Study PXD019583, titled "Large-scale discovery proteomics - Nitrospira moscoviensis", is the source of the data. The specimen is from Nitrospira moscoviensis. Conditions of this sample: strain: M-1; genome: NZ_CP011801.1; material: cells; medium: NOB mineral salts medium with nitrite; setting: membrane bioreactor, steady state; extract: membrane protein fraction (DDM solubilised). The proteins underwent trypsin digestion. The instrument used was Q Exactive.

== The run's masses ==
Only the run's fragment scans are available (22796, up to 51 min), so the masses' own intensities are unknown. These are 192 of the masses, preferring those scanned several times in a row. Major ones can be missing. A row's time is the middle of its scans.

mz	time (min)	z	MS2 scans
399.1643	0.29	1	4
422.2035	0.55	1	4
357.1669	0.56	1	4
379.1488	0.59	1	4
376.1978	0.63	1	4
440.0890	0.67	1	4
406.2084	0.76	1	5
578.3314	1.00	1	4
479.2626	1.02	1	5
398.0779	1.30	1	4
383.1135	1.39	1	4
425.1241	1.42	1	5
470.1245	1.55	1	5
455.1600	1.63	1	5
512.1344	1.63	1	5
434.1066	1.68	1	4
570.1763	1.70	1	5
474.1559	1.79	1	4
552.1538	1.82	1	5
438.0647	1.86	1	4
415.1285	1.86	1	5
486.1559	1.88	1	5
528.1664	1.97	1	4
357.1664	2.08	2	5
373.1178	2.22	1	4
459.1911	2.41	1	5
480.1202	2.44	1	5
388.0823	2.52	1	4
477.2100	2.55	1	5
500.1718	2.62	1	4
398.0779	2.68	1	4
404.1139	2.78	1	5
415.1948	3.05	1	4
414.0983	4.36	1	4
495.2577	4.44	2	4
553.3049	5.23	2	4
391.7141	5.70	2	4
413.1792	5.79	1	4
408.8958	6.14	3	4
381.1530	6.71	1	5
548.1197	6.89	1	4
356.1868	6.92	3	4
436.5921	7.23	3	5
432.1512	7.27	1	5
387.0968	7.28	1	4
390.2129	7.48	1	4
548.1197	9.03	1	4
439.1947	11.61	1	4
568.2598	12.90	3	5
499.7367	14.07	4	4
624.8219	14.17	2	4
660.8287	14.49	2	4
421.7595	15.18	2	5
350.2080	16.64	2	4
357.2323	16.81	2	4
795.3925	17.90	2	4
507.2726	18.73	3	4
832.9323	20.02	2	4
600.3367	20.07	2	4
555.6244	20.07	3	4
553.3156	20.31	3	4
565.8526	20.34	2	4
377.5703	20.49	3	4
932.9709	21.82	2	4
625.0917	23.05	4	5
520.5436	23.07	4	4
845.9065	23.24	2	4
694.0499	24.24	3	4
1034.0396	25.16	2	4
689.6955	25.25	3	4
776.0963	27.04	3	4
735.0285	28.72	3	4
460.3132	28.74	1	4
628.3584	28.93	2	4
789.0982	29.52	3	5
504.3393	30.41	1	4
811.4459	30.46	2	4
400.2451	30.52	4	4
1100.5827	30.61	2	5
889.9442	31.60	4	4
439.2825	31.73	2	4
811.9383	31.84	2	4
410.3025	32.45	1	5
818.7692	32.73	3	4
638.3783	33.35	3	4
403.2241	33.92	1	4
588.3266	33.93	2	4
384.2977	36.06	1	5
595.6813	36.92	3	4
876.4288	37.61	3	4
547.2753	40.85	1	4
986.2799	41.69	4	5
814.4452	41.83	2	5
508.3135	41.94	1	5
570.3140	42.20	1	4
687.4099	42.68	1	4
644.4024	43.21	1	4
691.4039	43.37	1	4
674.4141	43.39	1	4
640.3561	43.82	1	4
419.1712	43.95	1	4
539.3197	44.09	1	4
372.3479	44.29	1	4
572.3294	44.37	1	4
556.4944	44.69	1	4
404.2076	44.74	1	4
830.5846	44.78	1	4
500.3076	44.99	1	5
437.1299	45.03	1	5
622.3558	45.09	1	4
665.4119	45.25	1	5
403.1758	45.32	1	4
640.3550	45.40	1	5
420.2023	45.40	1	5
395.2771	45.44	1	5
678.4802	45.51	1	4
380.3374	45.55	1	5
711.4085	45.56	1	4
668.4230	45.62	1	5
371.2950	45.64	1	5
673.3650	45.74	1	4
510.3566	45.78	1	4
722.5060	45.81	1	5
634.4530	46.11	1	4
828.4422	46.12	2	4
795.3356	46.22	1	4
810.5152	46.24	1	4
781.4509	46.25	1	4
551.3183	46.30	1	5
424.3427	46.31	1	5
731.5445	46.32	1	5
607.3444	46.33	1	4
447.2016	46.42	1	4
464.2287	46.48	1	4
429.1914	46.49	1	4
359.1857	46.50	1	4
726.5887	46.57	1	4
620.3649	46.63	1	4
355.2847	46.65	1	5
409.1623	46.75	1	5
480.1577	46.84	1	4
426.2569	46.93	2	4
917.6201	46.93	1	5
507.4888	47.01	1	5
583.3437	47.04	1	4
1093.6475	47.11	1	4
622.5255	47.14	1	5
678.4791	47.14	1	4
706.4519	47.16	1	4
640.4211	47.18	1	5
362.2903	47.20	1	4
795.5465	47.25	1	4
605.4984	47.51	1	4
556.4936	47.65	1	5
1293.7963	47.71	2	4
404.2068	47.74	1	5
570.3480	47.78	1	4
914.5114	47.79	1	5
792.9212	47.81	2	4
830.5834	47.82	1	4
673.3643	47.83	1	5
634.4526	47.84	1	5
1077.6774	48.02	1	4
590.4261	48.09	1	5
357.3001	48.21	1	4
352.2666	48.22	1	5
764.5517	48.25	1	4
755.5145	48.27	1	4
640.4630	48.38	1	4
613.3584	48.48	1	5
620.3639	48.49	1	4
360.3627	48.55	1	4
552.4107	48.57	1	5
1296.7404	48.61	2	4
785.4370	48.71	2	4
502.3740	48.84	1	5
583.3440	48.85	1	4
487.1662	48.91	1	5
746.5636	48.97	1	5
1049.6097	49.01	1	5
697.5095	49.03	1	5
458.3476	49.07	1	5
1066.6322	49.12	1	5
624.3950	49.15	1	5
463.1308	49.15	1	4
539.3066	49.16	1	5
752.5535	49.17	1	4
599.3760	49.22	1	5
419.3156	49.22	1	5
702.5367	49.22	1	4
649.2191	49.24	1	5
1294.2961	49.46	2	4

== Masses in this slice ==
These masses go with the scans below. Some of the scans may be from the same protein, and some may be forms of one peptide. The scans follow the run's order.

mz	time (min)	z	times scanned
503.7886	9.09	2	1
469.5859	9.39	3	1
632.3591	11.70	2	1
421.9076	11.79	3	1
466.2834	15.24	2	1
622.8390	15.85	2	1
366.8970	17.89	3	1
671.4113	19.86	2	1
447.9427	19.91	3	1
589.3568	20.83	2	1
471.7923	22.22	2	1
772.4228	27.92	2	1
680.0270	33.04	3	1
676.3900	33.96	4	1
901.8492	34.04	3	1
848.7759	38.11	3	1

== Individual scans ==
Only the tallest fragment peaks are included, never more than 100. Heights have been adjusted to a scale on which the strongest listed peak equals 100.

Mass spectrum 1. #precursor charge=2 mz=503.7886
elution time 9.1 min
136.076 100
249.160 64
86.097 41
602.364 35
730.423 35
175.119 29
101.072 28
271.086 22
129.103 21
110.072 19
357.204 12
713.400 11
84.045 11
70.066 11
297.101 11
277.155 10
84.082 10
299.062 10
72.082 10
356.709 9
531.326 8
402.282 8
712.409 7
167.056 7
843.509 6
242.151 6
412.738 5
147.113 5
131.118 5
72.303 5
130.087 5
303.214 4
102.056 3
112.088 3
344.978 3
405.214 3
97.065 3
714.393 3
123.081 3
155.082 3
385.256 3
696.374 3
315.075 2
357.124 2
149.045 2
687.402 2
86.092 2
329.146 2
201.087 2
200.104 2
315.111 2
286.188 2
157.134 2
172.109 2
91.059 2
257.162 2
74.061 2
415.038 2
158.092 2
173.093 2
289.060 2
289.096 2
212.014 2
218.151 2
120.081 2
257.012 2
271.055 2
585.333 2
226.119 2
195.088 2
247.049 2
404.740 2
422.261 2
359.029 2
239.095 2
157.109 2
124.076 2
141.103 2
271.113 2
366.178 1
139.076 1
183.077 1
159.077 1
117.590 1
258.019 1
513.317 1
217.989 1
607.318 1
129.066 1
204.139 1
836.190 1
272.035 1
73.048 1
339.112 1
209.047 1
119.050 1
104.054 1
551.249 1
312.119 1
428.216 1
Leading candidate: YLQAEVKR (99%)
Explained peaks: y1+ = 175.119, y2+ = 303.214, y3+ = 402.282, y4+ = 531.326, y5+ = 602.364, y6+ = 730.423, y7+ = 843.509, y7++ = 422.261, b2+ = 277.155, b3+ = 405.214, y1-H2O+ = 157.109, y1-NH3+ = 158.092, y2-NH3+ = 286.188, y3-NH3+ = 385.256, y4-H2O+ = 513.317, y4-H2O++ = 257.162, y5-NH3+ = 585.333, y6-H2O+ = 712.409, y6-NH3+ = 713.400, y6-H2O++ = 356.709, y6-NH3++ = 357.204, a2+ = 249.160, int. QA-CO = 172.109, int. AE-CO = 173.093, int. AE-H2O = 183.077, int. QA = 200.104, int. AE = 201.087, int. LQ = 242.151, int. QAE = 329.146, int. QAEV = 428.216, imm(V) = 72.082, imm(E-H2O) = 84.045, imm(K-NH3) = 84.082, imm(L/I) = 86.097, imm(Q) = 101.072, imm(E) = 102.056, imm(R-NH3) = 112.088, imm(Y) = 136.076

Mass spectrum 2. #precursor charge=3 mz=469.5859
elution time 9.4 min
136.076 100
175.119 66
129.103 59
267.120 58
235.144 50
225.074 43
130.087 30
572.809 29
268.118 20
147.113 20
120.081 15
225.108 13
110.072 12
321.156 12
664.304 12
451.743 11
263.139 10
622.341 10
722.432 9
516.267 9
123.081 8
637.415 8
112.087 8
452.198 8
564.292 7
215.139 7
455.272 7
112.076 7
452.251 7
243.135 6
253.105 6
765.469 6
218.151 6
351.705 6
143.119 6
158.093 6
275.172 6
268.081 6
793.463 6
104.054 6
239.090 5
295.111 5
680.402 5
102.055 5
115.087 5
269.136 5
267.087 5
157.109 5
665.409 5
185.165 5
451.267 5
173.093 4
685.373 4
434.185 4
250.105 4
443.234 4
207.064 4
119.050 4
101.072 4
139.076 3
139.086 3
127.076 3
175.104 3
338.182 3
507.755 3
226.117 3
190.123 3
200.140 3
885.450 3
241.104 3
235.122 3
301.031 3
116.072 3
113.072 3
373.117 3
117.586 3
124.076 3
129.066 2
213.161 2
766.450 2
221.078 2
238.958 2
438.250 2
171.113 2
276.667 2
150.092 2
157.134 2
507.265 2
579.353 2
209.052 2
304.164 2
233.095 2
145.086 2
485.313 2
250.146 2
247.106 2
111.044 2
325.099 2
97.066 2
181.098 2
Leading candidate: YVLEAEKNRER (99%)
Explained peaks: y1+ = 175.119, y2+ = 304.164, y5++ = 351.705, y7++ = 451.743, y8++ = 516.267, y9++ = 572.809, y10++ = 622.341, b2+ = 263.139, y1-H2O+ = 157.109, y1-NH3+ = 158.093, y3-NH3+ = 443.234, y5-NH3+ = 685.373, y7-NH3+ = 885.450, y8-H2O++ = 507.265, y8-NH3++ = 507.755, y9-NH3++ = 564.292, a2+ = 235.144, imm(E) = 102.055, imm(R-NH3) = 112.087, imm(Y) = 136.076

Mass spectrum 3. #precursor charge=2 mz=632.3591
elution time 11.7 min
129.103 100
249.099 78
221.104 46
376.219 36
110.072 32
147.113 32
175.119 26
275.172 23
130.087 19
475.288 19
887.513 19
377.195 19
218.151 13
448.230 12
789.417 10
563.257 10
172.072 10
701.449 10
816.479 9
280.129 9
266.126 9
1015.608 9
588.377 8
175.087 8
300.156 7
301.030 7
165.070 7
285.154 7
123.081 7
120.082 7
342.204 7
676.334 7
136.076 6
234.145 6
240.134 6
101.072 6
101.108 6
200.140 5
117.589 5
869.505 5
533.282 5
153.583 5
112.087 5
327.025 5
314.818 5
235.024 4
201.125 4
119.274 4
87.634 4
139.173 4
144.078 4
Leading candidate: [-17.0265]-QHKADLIVTGAK (99%)
Explained peaks: y1+ = 147.113, y2+ = 218.151, y3+ = 275.172, y4+ = 376.219, y5+ = 475.288, y6+ = 588.377, y7+ = 701.449, y8+ = 816.479, y9+ = 887.513, y10+ = 1015.608, b2+ = 249.099, b3+ = 377.195, b4+ = 448.230, b5+ = 563.257, b6+ = 676.334, b7+ = 789.417, y1-H2O+ = 129.103, y1-NH3+ = 130.087, y2-H2O+ = 200.140, y2-NH3+ = 201.125, y9-H2O+ = 869.505, a2+ = 221.104, int. ADL = 300.156, int. DLI = 342.204, imm(Q) = 101.072, imm(K) = 101.108, imm(H) = 110.072

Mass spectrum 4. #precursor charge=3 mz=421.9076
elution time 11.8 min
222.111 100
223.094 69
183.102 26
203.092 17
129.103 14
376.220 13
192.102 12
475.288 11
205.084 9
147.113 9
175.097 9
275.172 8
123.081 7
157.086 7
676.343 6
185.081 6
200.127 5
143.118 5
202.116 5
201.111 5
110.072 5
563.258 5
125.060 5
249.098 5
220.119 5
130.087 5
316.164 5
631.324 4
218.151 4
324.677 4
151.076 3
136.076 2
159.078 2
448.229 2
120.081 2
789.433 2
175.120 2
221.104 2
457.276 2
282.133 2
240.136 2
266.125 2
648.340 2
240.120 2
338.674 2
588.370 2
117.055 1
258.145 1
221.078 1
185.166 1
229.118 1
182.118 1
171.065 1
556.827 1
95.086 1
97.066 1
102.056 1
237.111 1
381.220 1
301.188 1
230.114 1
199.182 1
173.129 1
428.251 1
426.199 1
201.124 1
Same neutral mass as scan 3, in a different charge state and at about the same time. Recurring here: that scan's b6+, b7+, y1+, y2+, y3+, y4+, y5+ and y6+.
Leading candidate: [-17.0265]-QHKADLIVTGAK (99%)
Explained peaks: y1+ = 147.113, y2+ = 218.151, y3+ = 275.172, y4+ = 376.220, y5+ = 475.288, y6+ = 588.370, b2+ = 249.098, b4+ = 448.229, b5+ = 563.258, b5++ = 282.133, b6+ = 676.343, b6++ = 338.674, b7+ = 789.433, y1-H2O+ = 129.103, y1-NH3+ = 130.087, y2-NH3+ = 201.124, y3-NH3+ = 258.145, y5-H2O+ = 457.276, a2+ = 221.104, imm(H) = 110.072

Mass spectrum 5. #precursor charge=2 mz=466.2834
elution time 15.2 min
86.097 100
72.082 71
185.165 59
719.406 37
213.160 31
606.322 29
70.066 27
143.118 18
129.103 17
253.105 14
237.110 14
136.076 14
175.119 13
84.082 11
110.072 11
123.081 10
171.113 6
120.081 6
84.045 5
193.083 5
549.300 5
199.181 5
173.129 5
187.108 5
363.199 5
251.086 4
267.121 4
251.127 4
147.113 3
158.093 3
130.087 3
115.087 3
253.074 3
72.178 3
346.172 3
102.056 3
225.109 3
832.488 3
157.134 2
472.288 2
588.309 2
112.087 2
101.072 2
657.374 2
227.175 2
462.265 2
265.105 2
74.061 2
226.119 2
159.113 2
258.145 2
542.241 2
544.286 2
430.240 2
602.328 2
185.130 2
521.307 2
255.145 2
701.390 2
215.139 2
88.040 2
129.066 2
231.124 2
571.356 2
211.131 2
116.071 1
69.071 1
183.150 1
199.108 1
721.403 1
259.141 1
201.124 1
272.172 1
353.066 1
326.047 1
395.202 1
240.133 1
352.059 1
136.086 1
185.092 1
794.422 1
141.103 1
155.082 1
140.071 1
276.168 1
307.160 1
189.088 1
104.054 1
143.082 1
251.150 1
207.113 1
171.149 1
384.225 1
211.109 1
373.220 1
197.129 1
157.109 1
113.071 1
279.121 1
Leading candidate: VLLGSVSTR (99%)
Explained peaks: y1+ = 175.119, y2+ = 276.168, y3+ = 363.199, y4+ = 462.265, y5+ = 549.300, y6+ = 606.322, y7+ = 719.406, y8+ = 832.488, b2+ = 213.160, y1-H2O+ = 157.109, y1-NH3+ = 158.093, y2-NH3+ = 259.141, y3-NH3+ = 346.172, y6-H2O+ = 588.309, y7-H2O+ = 701.390, a2+ = 185.165, int. LG-CO = 143.118, int. SV-CO = 159.113, int. LG = 171.113, int. SV = 187.108, int. ST = 189.088, int. LL-CO = 199.181, int. LL = 227.175, int. LGS-H2O = 240.133, int. LGS = 258.145, imm(V) = 72.082, imm(T) = 74.061, imm(L/I) = 86.097, imm(R-NH3) = 112.087

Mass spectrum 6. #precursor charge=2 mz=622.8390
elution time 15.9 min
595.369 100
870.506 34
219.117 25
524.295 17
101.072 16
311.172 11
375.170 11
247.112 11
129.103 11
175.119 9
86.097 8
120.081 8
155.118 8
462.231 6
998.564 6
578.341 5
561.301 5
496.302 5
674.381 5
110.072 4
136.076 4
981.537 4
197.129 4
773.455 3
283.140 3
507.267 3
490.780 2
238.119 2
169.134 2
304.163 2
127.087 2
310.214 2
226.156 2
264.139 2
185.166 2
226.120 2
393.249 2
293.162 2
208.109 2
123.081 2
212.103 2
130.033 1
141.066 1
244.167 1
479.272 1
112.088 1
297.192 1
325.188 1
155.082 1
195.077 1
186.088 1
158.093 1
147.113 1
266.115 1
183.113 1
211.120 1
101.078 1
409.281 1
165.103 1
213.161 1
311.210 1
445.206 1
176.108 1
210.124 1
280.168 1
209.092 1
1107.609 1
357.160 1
Leading candidate: M[+15.9949]VQPVIVGTER (99%)
Explained peaks: y1+ = 175.119, y2+ = 304.163, y4+ = 462.231, y5+ = 561.301, y6+ = 674.381, y7+ = 773.455, y8+ = 870.506, y9+ = 998.564, b2+ = 247.112, b3+ = 375.170, y1-NH3+ = 158.093, y4-NH3+ = 445.206, y9-NH3+ = 981.537, y9-H2O++ = 490.780, b2-CH4SO+ = 183.113, b3-CH4SO+ = 311.172, b3-H2O+ = 357.160, a2+ = 219.117, int. PVI = 310.214, int. VQP = 325.188, int. PVIV = 409.281, imm(L/I) = 86.097, imm(Q) = 101.072, imm(R-NH3) = 112.088

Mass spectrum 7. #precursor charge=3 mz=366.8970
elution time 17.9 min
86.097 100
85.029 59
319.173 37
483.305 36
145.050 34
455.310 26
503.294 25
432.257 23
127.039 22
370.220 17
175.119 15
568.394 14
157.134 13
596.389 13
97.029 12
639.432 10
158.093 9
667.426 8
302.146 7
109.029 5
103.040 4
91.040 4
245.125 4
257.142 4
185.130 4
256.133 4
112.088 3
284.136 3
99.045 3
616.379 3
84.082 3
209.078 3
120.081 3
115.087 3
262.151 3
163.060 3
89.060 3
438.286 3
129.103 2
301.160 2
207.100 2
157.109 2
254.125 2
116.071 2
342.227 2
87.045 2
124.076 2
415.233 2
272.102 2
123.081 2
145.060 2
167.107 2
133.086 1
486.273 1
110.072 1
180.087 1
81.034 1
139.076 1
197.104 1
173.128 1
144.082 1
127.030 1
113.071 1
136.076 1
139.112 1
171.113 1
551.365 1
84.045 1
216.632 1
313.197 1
Leading candidate: RGVGLLAIGSR (99%)
Explained peaks: y1+ = 175.119, y2+ = 262.151, y3+ = 319.173, y4+ = 432.257, y4++ = 216.632, y5+ = 503.294, y6+ = 616.379, b3+ = 313.197, b4+ = 370.220, b5+ = 483.305, b6+ = 596.389, b7+ = 667.426, y1-H2O+ = 157.109, y1-NH3+ = 158.093, y2-NH3+ = 245.125, y3-H2O+ = 301.160, y3-NH3+ = 302.146, y4-NH3+ = 415.233, y5-NH3+ = 486.273, b2-NH3+ = 197.104, a4+ = 342.227, a5+ = 455.310, a6+ = 568.394, a7+ = 639.432, int. GS = 145.060, int. LA-CO = 157.134, int. GL = 171.113, int. LA = 185.130, imm(L/I) = 86.097, imm(R-NH3) = 112.088

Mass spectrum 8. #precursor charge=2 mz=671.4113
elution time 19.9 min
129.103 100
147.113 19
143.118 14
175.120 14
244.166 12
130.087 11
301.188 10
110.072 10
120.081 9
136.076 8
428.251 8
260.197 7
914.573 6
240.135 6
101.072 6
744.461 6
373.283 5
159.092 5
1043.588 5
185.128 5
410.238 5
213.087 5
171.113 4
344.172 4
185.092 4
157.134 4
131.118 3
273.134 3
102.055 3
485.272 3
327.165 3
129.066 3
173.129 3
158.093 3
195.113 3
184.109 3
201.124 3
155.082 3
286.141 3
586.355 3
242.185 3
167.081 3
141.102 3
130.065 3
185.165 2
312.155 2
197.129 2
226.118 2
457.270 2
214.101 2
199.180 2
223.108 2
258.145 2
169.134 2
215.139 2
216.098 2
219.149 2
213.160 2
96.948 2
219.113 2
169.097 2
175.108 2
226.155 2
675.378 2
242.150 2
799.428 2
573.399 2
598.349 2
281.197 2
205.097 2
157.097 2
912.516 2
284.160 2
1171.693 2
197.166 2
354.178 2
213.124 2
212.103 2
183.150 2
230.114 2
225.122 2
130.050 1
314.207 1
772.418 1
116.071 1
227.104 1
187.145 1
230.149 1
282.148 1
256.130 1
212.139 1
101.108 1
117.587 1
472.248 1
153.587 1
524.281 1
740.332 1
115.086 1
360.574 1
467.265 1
Leading candidate: GIKEGIGNSILIK (99%)
Explained peaks: y1+ = 147.113, y2+ = 260.197, y3+ = 373.283, y5+ = 573.399, y7+ = 744.461, y9+ = 914.573, y11+ = 1171.693, y11++ = 586.355, b2+ = 171.113, b4+ = 428.251, b5+ = 485.272, b6+ = 598.349, y1-H2O+ = 129.103, y1-NH3+ = 130.087, y2-H2O+ = 242.185, b3-H2O+ = 281.197, b4-H2O+ = 410.238, b5-H2O+ = 467.265, a2+ = 143.118, int. SIL = 314.207, imm(K) = 101.108, imm(E) = 102.055

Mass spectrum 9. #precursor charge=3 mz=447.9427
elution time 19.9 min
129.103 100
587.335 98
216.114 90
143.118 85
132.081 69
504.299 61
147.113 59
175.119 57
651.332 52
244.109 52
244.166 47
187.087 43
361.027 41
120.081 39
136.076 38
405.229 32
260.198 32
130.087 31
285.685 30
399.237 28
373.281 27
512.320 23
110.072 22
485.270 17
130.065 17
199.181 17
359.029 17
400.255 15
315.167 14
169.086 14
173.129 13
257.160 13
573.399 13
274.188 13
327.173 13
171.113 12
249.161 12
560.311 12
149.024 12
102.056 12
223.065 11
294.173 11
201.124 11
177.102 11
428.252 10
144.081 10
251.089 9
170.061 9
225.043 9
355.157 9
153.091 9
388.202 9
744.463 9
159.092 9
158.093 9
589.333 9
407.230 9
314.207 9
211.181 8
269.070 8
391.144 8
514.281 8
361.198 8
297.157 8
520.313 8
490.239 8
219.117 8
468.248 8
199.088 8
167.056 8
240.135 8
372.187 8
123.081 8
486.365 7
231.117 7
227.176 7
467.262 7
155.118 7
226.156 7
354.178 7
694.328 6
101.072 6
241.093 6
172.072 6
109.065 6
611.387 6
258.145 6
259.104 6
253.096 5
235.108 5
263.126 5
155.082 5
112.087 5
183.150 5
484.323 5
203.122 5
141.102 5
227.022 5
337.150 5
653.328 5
The same neutral mass as scan 8, at another charge and at about the same time. Shared peaks include scan 8's b2+, b4+, b5+, y1+, y2+, y3+, y5+ and y7+.
Leading candidate: GIKEGIGNSILIK (99%)
Explained peaks: y1+ = 147.113, y2+ = 260.198, y3+ = 373.281, y4+ = 486.365, y5+ = 573.399, y7+ = 744.463, b2+ = 171.113, b4+ = 428.252, b5+ = 485.270, y1-H2O+ = 129.103, y1-NH3+ = 130.087, b3-H2O++ = 141.102, b5-H2O+ = 467.262, b5-NH3+ = 468.248, a2+ = 143.118, a4+ = 400.255, imm(E) = 102.056

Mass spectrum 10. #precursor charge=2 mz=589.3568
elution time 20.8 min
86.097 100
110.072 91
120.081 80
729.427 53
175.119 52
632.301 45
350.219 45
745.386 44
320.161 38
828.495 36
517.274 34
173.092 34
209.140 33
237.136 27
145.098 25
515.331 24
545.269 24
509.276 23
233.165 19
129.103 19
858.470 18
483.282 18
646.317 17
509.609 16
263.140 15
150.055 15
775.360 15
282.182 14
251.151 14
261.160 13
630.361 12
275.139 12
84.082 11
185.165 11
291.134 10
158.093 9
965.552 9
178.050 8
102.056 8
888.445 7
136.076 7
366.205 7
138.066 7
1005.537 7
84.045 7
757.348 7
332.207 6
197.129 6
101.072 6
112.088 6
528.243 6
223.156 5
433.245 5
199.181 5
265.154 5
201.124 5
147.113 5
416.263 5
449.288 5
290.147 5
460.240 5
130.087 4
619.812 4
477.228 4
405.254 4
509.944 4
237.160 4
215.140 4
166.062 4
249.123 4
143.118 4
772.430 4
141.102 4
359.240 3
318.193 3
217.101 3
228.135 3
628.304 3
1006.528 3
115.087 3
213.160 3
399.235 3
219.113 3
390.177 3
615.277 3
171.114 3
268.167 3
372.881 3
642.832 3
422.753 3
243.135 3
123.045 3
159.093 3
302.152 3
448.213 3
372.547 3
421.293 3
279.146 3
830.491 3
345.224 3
Leading candidate: VLHVVDVAGLR (99%)
Explained peaks: y1+ = 175.119, y3+ = 345.224, y4+ = 416.263, y5+ = 515.331, y6+ = 630.361, y7+ = 729.427, y8+ = 828.495, y9+ = 965.552, y9++ = 483.282, b2+ = 213.160, b3+ = 350.219, b4+ = 449.288, y1-NH3+ = 158.093, y4-NH3+ = 399.235, b3-H2O+ = 332.207, a2+ = 185.165, a4+ = 421.293, int. VAG = 228.135, imm(L/I) = 86.097, imm(H) = 110.072, imm(R-NH3) = 112.088
Likely also present: TAFLISPGSER (2+, m/z 589.32): b2+ = 173.092, b3+ = 320.161, b4+ = 433.245, y4+ = 448.213, y5+ = 545.269, y6+ = 632.301, y7+ = 745.386, y8+ = 858.470, y9+ = 1005.537

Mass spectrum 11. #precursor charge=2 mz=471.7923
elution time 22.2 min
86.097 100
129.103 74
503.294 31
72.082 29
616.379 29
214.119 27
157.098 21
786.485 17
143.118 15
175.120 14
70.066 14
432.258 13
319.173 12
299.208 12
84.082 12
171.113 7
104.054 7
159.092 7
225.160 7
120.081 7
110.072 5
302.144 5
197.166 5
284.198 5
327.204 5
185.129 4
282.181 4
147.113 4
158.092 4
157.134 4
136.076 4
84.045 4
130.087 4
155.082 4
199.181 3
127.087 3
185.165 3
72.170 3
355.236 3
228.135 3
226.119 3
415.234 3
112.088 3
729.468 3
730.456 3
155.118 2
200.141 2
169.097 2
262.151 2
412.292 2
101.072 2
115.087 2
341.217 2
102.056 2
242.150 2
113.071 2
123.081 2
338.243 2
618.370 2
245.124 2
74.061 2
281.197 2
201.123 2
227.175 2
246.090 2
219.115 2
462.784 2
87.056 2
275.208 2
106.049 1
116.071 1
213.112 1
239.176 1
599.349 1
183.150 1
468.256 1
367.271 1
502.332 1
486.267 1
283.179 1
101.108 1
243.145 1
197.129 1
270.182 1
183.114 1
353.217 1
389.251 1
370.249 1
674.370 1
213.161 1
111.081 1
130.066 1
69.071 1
Against scan 7, this peptide measures about 156.10 Da lighter. Shared peaks include that scan's y1+, y2+, y3+, y4+, y5+ and y6+. Moved by the same mass: that scan's b3+ to 157.098 (b2+ here), b4+ to 214.119 (b3+ here), b5+ to 327.204 (b4+ here).
Leading candidate: GVGLLAIGSR (99%)
Explained peaks: y1+ = 175.120, y2+ = 262.151, y3+ = 319.173, y4+ = 432.258, y5+ = 503.294, y6+ = 616.379, y7+ = 729.468, y8+ = 786.485, b2+ = 157.098, b3+ = 214.119, b4+ = 327.204, y1-NH3+ = 158.092, y2-NH3+ = 245.124, y3-NH3+ = 302.144, y4-NH3+ = 415.234, y5-NH3+ = 486.267, y5-H2O++ = 243.145, y6-NH3+ = 599.349, a2+ = 129.103, a4+ = 299.208, precursor-H2O++ = 462.784, int. GL-CO = 143.118, int. LA-CO = 157.134, int. GL = 171.113, int. LA = 185.129, int. LL-CO = 199.181, int. LL = 227.175, int. AIG = 242.150, int. VGL = 270.182, int. GLL = 284.198, int. GLLA = 355.236, imm(V) = 72.082, imm(L/I) = 86.097, imm(R-NH3) = 112.088

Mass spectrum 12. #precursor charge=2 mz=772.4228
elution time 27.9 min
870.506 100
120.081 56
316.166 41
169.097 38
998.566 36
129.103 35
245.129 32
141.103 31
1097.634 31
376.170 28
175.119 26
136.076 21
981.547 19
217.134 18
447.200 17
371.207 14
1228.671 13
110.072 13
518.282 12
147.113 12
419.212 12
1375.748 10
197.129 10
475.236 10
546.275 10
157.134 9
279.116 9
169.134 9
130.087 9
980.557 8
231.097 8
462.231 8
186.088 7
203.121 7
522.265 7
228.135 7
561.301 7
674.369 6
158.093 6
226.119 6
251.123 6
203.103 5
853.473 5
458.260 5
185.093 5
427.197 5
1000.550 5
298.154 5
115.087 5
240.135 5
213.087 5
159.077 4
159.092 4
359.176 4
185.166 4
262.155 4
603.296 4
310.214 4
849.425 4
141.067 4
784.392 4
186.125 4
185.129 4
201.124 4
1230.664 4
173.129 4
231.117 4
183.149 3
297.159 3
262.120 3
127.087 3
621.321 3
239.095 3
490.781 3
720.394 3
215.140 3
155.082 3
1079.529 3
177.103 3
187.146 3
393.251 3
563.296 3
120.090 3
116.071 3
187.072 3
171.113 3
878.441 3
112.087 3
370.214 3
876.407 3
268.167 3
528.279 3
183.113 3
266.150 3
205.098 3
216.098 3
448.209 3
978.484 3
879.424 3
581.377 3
Relative to scan 6, the neutral mass is about 299.17 Da heavier. Recurring here: that scan's y1+, y4+, y5+, y8+ and y9+. Shifted by that mass: scan 6's b2+ to 546.275 (b5+ here).
Leading candidate: APFMVQPVIVGTER (99%)
Explained peaks: y1+ = 175.119, y4+ = 462.231, y5+ = 561.301, y8+ = 870.506, y9+ = 998.566, y10+ = 1097.634, y11+ = 1228.671, y12+ = 1375.748, b2+ = 169.097, b3+ = 316.166, b5+ = 546.275, y1-NH3+ = 158.093, y8-NH3+ = 853.473, y9-H2O+ = 980.557, y9-NH3+ = 981.547, y9-H2O++ = 490.781, b3-H2O+ = 298.154, a2+ = 141.103, a5+ = 518.282, int. GT-H2O = 141.067, int. GT = 159.077, int. PV-CO = 169.134, int. PV = 197.129, int. TE-CO = 203.103, int. MV-CO = 203.121, int. TE-H2O = 213.087, int. PF-CO = 217.134, int. QP = 226.119, int. VQ = 228.135, int. TE = 231.097, int. MV = 231.117, int. PF = 245.129, int. FM-CO = 251.123, int. FM = 279.116, int. PVI = 310.214, int. MVQ = 359.176, int. PFM = 376.170, int. PFMV = 475.236, int. PFMVQ = 603.296, imm(R-NH3) = 112.087, imm(F) = 120.081

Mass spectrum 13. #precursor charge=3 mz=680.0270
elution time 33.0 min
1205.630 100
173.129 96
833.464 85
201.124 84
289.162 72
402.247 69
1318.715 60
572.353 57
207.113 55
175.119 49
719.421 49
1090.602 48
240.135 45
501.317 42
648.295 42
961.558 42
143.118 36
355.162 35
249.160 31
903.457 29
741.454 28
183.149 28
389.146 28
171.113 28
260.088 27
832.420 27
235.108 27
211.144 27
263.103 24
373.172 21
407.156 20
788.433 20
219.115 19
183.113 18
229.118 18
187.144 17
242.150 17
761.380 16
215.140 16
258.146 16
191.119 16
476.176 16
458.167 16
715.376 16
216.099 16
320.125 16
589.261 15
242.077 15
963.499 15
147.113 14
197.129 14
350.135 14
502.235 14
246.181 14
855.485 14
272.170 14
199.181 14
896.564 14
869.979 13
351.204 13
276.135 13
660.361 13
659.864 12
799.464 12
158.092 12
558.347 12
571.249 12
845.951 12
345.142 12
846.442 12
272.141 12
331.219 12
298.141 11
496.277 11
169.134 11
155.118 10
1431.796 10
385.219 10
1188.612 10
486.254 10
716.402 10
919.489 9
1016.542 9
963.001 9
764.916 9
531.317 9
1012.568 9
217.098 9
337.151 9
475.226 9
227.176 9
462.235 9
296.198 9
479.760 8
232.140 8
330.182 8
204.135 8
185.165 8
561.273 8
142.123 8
Leading candidate: ISFDGSIIDEKNFAVIGGR (99%)
Explained peaks: y1+ = 175.119, y2+ = 232.140, y3+ = 289.162, y4+ = 402.247, y5+ = 501.317, y6+ = 572.353, y7+ = 719.421, y8+ = 833.464, y9+ = 961.558, y10+ = 1090.602, y11+ = 1205.630, y12+ = 1318.715, y12++ = 659.864, y13+ = 1431.796, y13++ = 716.402, y15++ = 788.433, y16++ = 845.951, y18++ = 963.001, b2+ = 201.124, y1-NH3+ = 158.092, y4-NH3+ = 385.219, y11-NH3+ = 1188.612, b2-H2O+ = 183.113, b3-H2O+ = 330.182, b5-H2O+ = 502.235, b6-H2O+ = 589.261, a2+ = 173.129, int. AV-CO = 143.118, int. AV = 171.113, int. FA-CO = 191.119, int. II-CO = 199.181, int. SF-CO = 207.113, int. SF-H2O = 217.098, int. FA = 219.115, int. II = 227.176, int. ID = 229.118, int. SF = 235.108, int. EK-H2O = 240.135, int. DGS-H2O = 242.077, int. EK = 258.146, int. DGS = 260.088, int. FD = 263.103, int. FDG = 320.125, int. SFD = 350.135, int. DEK-H2O = 355.162, int. DEK = 373.172, int. SFDG = 407.156, int. IDEK = 486.254, y12++ isotope = 660.361, y18++ isotope = 963.499

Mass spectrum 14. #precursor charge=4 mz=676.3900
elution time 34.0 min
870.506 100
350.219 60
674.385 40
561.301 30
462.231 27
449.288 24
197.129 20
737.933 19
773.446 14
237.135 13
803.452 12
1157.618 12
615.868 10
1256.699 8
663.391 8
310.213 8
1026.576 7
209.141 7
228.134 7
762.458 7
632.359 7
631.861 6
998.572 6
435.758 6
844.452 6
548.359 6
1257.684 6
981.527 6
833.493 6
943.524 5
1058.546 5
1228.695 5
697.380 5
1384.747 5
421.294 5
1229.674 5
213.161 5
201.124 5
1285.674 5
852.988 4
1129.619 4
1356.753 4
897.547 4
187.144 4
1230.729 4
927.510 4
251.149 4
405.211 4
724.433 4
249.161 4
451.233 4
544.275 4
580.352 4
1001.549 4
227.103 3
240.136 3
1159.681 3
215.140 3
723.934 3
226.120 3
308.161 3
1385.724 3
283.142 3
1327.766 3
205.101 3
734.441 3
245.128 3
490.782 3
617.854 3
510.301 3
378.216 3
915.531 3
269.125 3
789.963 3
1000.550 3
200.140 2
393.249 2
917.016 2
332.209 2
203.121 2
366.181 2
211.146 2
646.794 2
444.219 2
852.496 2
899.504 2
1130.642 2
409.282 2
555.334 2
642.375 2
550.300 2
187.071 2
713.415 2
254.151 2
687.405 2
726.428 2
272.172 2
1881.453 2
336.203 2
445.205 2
Compared with scan 12, the neutral mass is about 1158.70 Da heavier. Recurring here: scan 12's y4+, y5+, y8+ and y9+.
Leading candidate: VLHVVDVAGLRAPFMVQPVIVGTER (99%)
Explained peaks: y3+ = 405.211, y4+ = 462.231, y5+ = 561.301, y6+ = 674.385, y7+ = 773.446, y8+ = 870.506, y8++ = 435.758, y9+ = 998.572, b2+ = 213.161, b3+ = 350.219, b4+ = 449.288, b5+ = 548.359, b6+ = 663.391, b7+ = 762.458, b8+ = 833.493, b11++ = 580.352, b12+ = 1230.729, b12++ = 615.868, b14++ = 737.933, b15++ = 803.452, b16++ = 852.988, b17++ = 917.016, y4-H2O+ = 444.219, y4-NH3+ = 445.205, y5-NH3+ = 544.275, y8-H2O+ = 852.496, y9-NH3+ = 981.527, y9-H2O++ = 490.782, b3-H2O+ = 332.209, a4+ = 421.294, int. PV = 197.129, int. VQ-CO = 200.140, int. HV-CO = 209.141, int. QP = 226.120, int. VQ = 228.134, int. HV = 237.135, int. PF = 245.128, int. LH = 251.149, int. PVI = 310.213, int. HVV = 336.203, int. PVIV = 409.282, int. HVVD = 451.233

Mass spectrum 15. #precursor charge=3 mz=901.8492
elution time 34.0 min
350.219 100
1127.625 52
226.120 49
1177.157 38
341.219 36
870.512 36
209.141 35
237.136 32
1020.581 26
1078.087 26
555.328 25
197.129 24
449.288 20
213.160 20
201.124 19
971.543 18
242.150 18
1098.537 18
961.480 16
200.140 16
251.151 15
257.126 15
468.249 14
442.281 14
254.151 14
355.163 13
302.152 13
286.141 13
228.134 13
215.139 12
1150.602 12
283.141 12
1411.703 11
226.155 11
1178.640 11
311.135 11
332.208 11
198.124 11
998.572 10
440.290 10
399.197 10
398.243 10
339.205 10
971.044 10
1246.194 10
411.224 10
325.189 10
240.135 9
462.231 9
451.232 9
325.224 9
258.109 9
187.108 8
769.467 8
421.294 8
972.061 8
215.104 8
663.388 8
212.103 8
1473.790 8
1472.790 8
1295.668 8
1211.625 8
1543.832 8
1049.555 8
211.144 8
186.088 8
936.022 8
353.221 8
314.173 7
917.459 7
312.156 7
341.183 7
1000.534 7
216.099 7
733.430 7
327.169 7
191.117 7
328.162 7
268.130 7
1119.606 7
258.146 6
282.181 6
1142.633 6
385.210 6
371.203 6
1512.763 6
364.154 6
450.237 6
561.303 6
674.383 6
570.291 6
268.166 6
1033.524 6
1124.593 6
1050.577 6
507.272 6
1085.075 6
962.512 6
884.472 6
Leading candidate: VLHVVDVAGLRAPFMVQPVIVGTER selected as M+1 (99%)
Explained peaks: y4+ = 462.231, y5+ = 561.303, y6+ = 674.383, y8+ = 870.512, y9+ = 998.572, y13+ = 1472.790, y14+ = 1543.832, y18++ = 971.044, y19++ = 1020.581, y20++ = 1078.087, y21++ = 1127.625, y22++ = 1177.157, b2+ = 213.160, b3+ = 350.219, b4+ = 449.288, b6+ = 663.388, b3-H2O+ = 332.208, a4+ = 421.294, int. VAG = 228.134, int. VGT-H2O = 240.135, int. AGL = 242.150, int. VGT = 258.146, int. DVA = 286.141, int. VVD = 314.173, int. VQP = 325.189, int. VAGL = 341.219, int. VDVA = 385.210, int. HVVD = 451.232, y18++ isotope = 971.543, y13+ isotope = 1473.790

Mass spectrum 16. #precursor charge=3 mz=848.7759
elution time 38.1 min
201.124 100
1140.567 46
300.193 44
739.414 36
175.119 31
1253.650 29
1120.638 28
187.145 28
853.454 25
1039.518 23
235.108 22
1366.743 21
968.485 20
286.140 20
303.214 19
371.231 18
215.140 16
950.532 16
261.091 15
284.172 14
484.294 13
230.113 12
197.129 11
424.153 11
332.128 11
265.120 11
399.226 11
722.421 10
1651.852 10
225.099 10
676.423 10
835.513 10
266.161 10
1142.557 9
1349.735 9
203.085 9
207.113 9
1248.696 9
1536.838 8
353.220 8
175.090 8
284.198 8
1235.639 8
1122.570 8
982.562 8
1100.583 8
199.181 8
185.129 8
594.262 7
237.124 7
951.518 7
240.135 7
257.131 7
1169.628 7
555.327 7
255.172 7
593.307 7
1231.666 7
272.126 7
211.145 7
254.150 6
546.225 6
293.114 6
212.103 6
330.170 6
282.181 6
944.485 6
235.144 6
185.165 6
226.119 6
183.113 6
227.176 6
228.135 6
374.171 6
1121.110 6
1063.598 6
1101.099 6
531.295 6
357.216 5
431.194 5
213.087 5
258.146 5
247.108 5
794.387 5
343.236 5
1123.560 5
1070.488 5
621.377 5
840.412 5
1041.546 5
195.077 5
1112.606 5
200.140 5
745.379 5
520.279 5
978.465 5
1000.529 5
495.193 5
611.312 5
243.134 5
Leading candidate: SIVAMEYVDGLLLTADNPSASLHK (99%)
Explained peaks: y2+ = 284.172, y4+ = 484.294, y5+ = 555.327, y7+ = 739.414, y8+ = 853.454, y9+ = 968.485, y10+ = 1039.518, y11+ = 1140.567, y12+ = 1253.650, y13+ = 1366.743, y15+ = 1536.838, y16+ = 1651.852, b2+ = 201.124, b3+ = 300.193, b4+ = 371.231, b7+ = 794.387, y2-H2O+ = 266.161, y11-H2O+ = 1122.570, y12-H2O+ = 1235.639, b2-H2O+ = 183.113, b3-H2O+ = 282.181, b4-H2O+ = 353.220, a4+ = 343.236, int. AM-CO = 175.090, int. LT-CO = 187.145, int. LT-H2O = 197.129, int. LL-CO = 199.181, int. AM = 203.085, int. NP = 212.103, int. LT = 215.140, int. LL = 227.176, int. ME = 261.091, int. EY-CO = 265.120, int. VDG = 272.126, int. IVA = 284.198, int. DGL = 286.140, int. EY = 293.114, int. AME = 332.128, int. DGLL = 399.226, int. MEY = 424.153, int. VAME = 431.194, int. AMEY = 495.193, int. PSASLH = 593.307

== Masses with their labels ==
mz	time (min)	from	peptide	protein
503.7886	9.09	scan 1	YLQAEVKR	Putative Universal stress protein UspA (A0A0K2GH77)
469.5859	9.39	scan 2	YVLEAEKNRER	eno
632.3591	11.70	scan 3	[-17.0265]-QHKADLIVTGAK	Putative Universal stress protein UspA (A0A0K2GH77)
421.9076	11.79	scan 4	[-17.0265]-QHKADLIVTGAK	Putative Universal stress protein UspA (A0A0K2GH77)
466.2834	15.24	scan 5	VLLGSVSTR	Putative Universal stress protein UspA (A0A0K2GH77)
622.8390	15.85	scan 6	M[+15.9949]VQPVIVGTER	Putative Universal stress protein UspA (A0A0K2GH77)
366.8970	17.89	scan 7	RGVGLLAIGSR	Putative Universal stress protein UspA (A0A0K2GH77)
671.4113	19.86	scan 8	GIKEGIGNSILIK	eno
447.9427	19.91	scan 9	GIKEGIGNSILIK	eno
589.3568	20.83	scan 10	VLHVVDVAGLR	Putative Universal stress protein UspA (A0A0K2GH77)
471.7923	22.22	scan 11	GVGLLAIGSR	Putative Universal stress protein UspA (A0A0K2GH77)
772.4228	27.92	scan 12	APFMVQPVIVGTER	Putative Universal stress protein UspA (A0A0K2GH77)
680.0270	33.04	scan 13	ISFDGSIIDEKNFAVIGGR	prcA
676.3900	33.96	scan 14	VLHVVDVAGLRAPFMVQPVIVGTER	Putative Universal stress protein UspA (A0A0K2GH77)
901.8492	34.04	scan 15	VLHVVDVAGLRAPFMVQPVIVGTER selected as M+1	Putative Universal stress protein UspA (A0A0K2GH77)
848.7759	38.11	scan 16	SIVAMEYVDGLLLTADNPSASLHK	prcA

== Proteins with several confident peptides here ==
- Scans 1, 3, 4, 5, 6, 7, 10, 11, 12, 14 and 15: 9 peptides of Putative Universal stress protein UspA (NITMOv2_3819, A0A0K2GH77). These scans cover residues 33-65, 107-117, 245-256 and 264-272 of its 285 residues.
- Scans 2, 8 and 9: 2 peptides of Enolase (eno, A0A0K2GFS9). These scans cover residues 254-264 and 326-338 of its 428 residues.
- Scans 13 and 16: 2 peptides of Proteasome subunit alpha (prcA, A0A0K2GH61). These scans cover residues 31-54 and 141-159 of its 231 residues.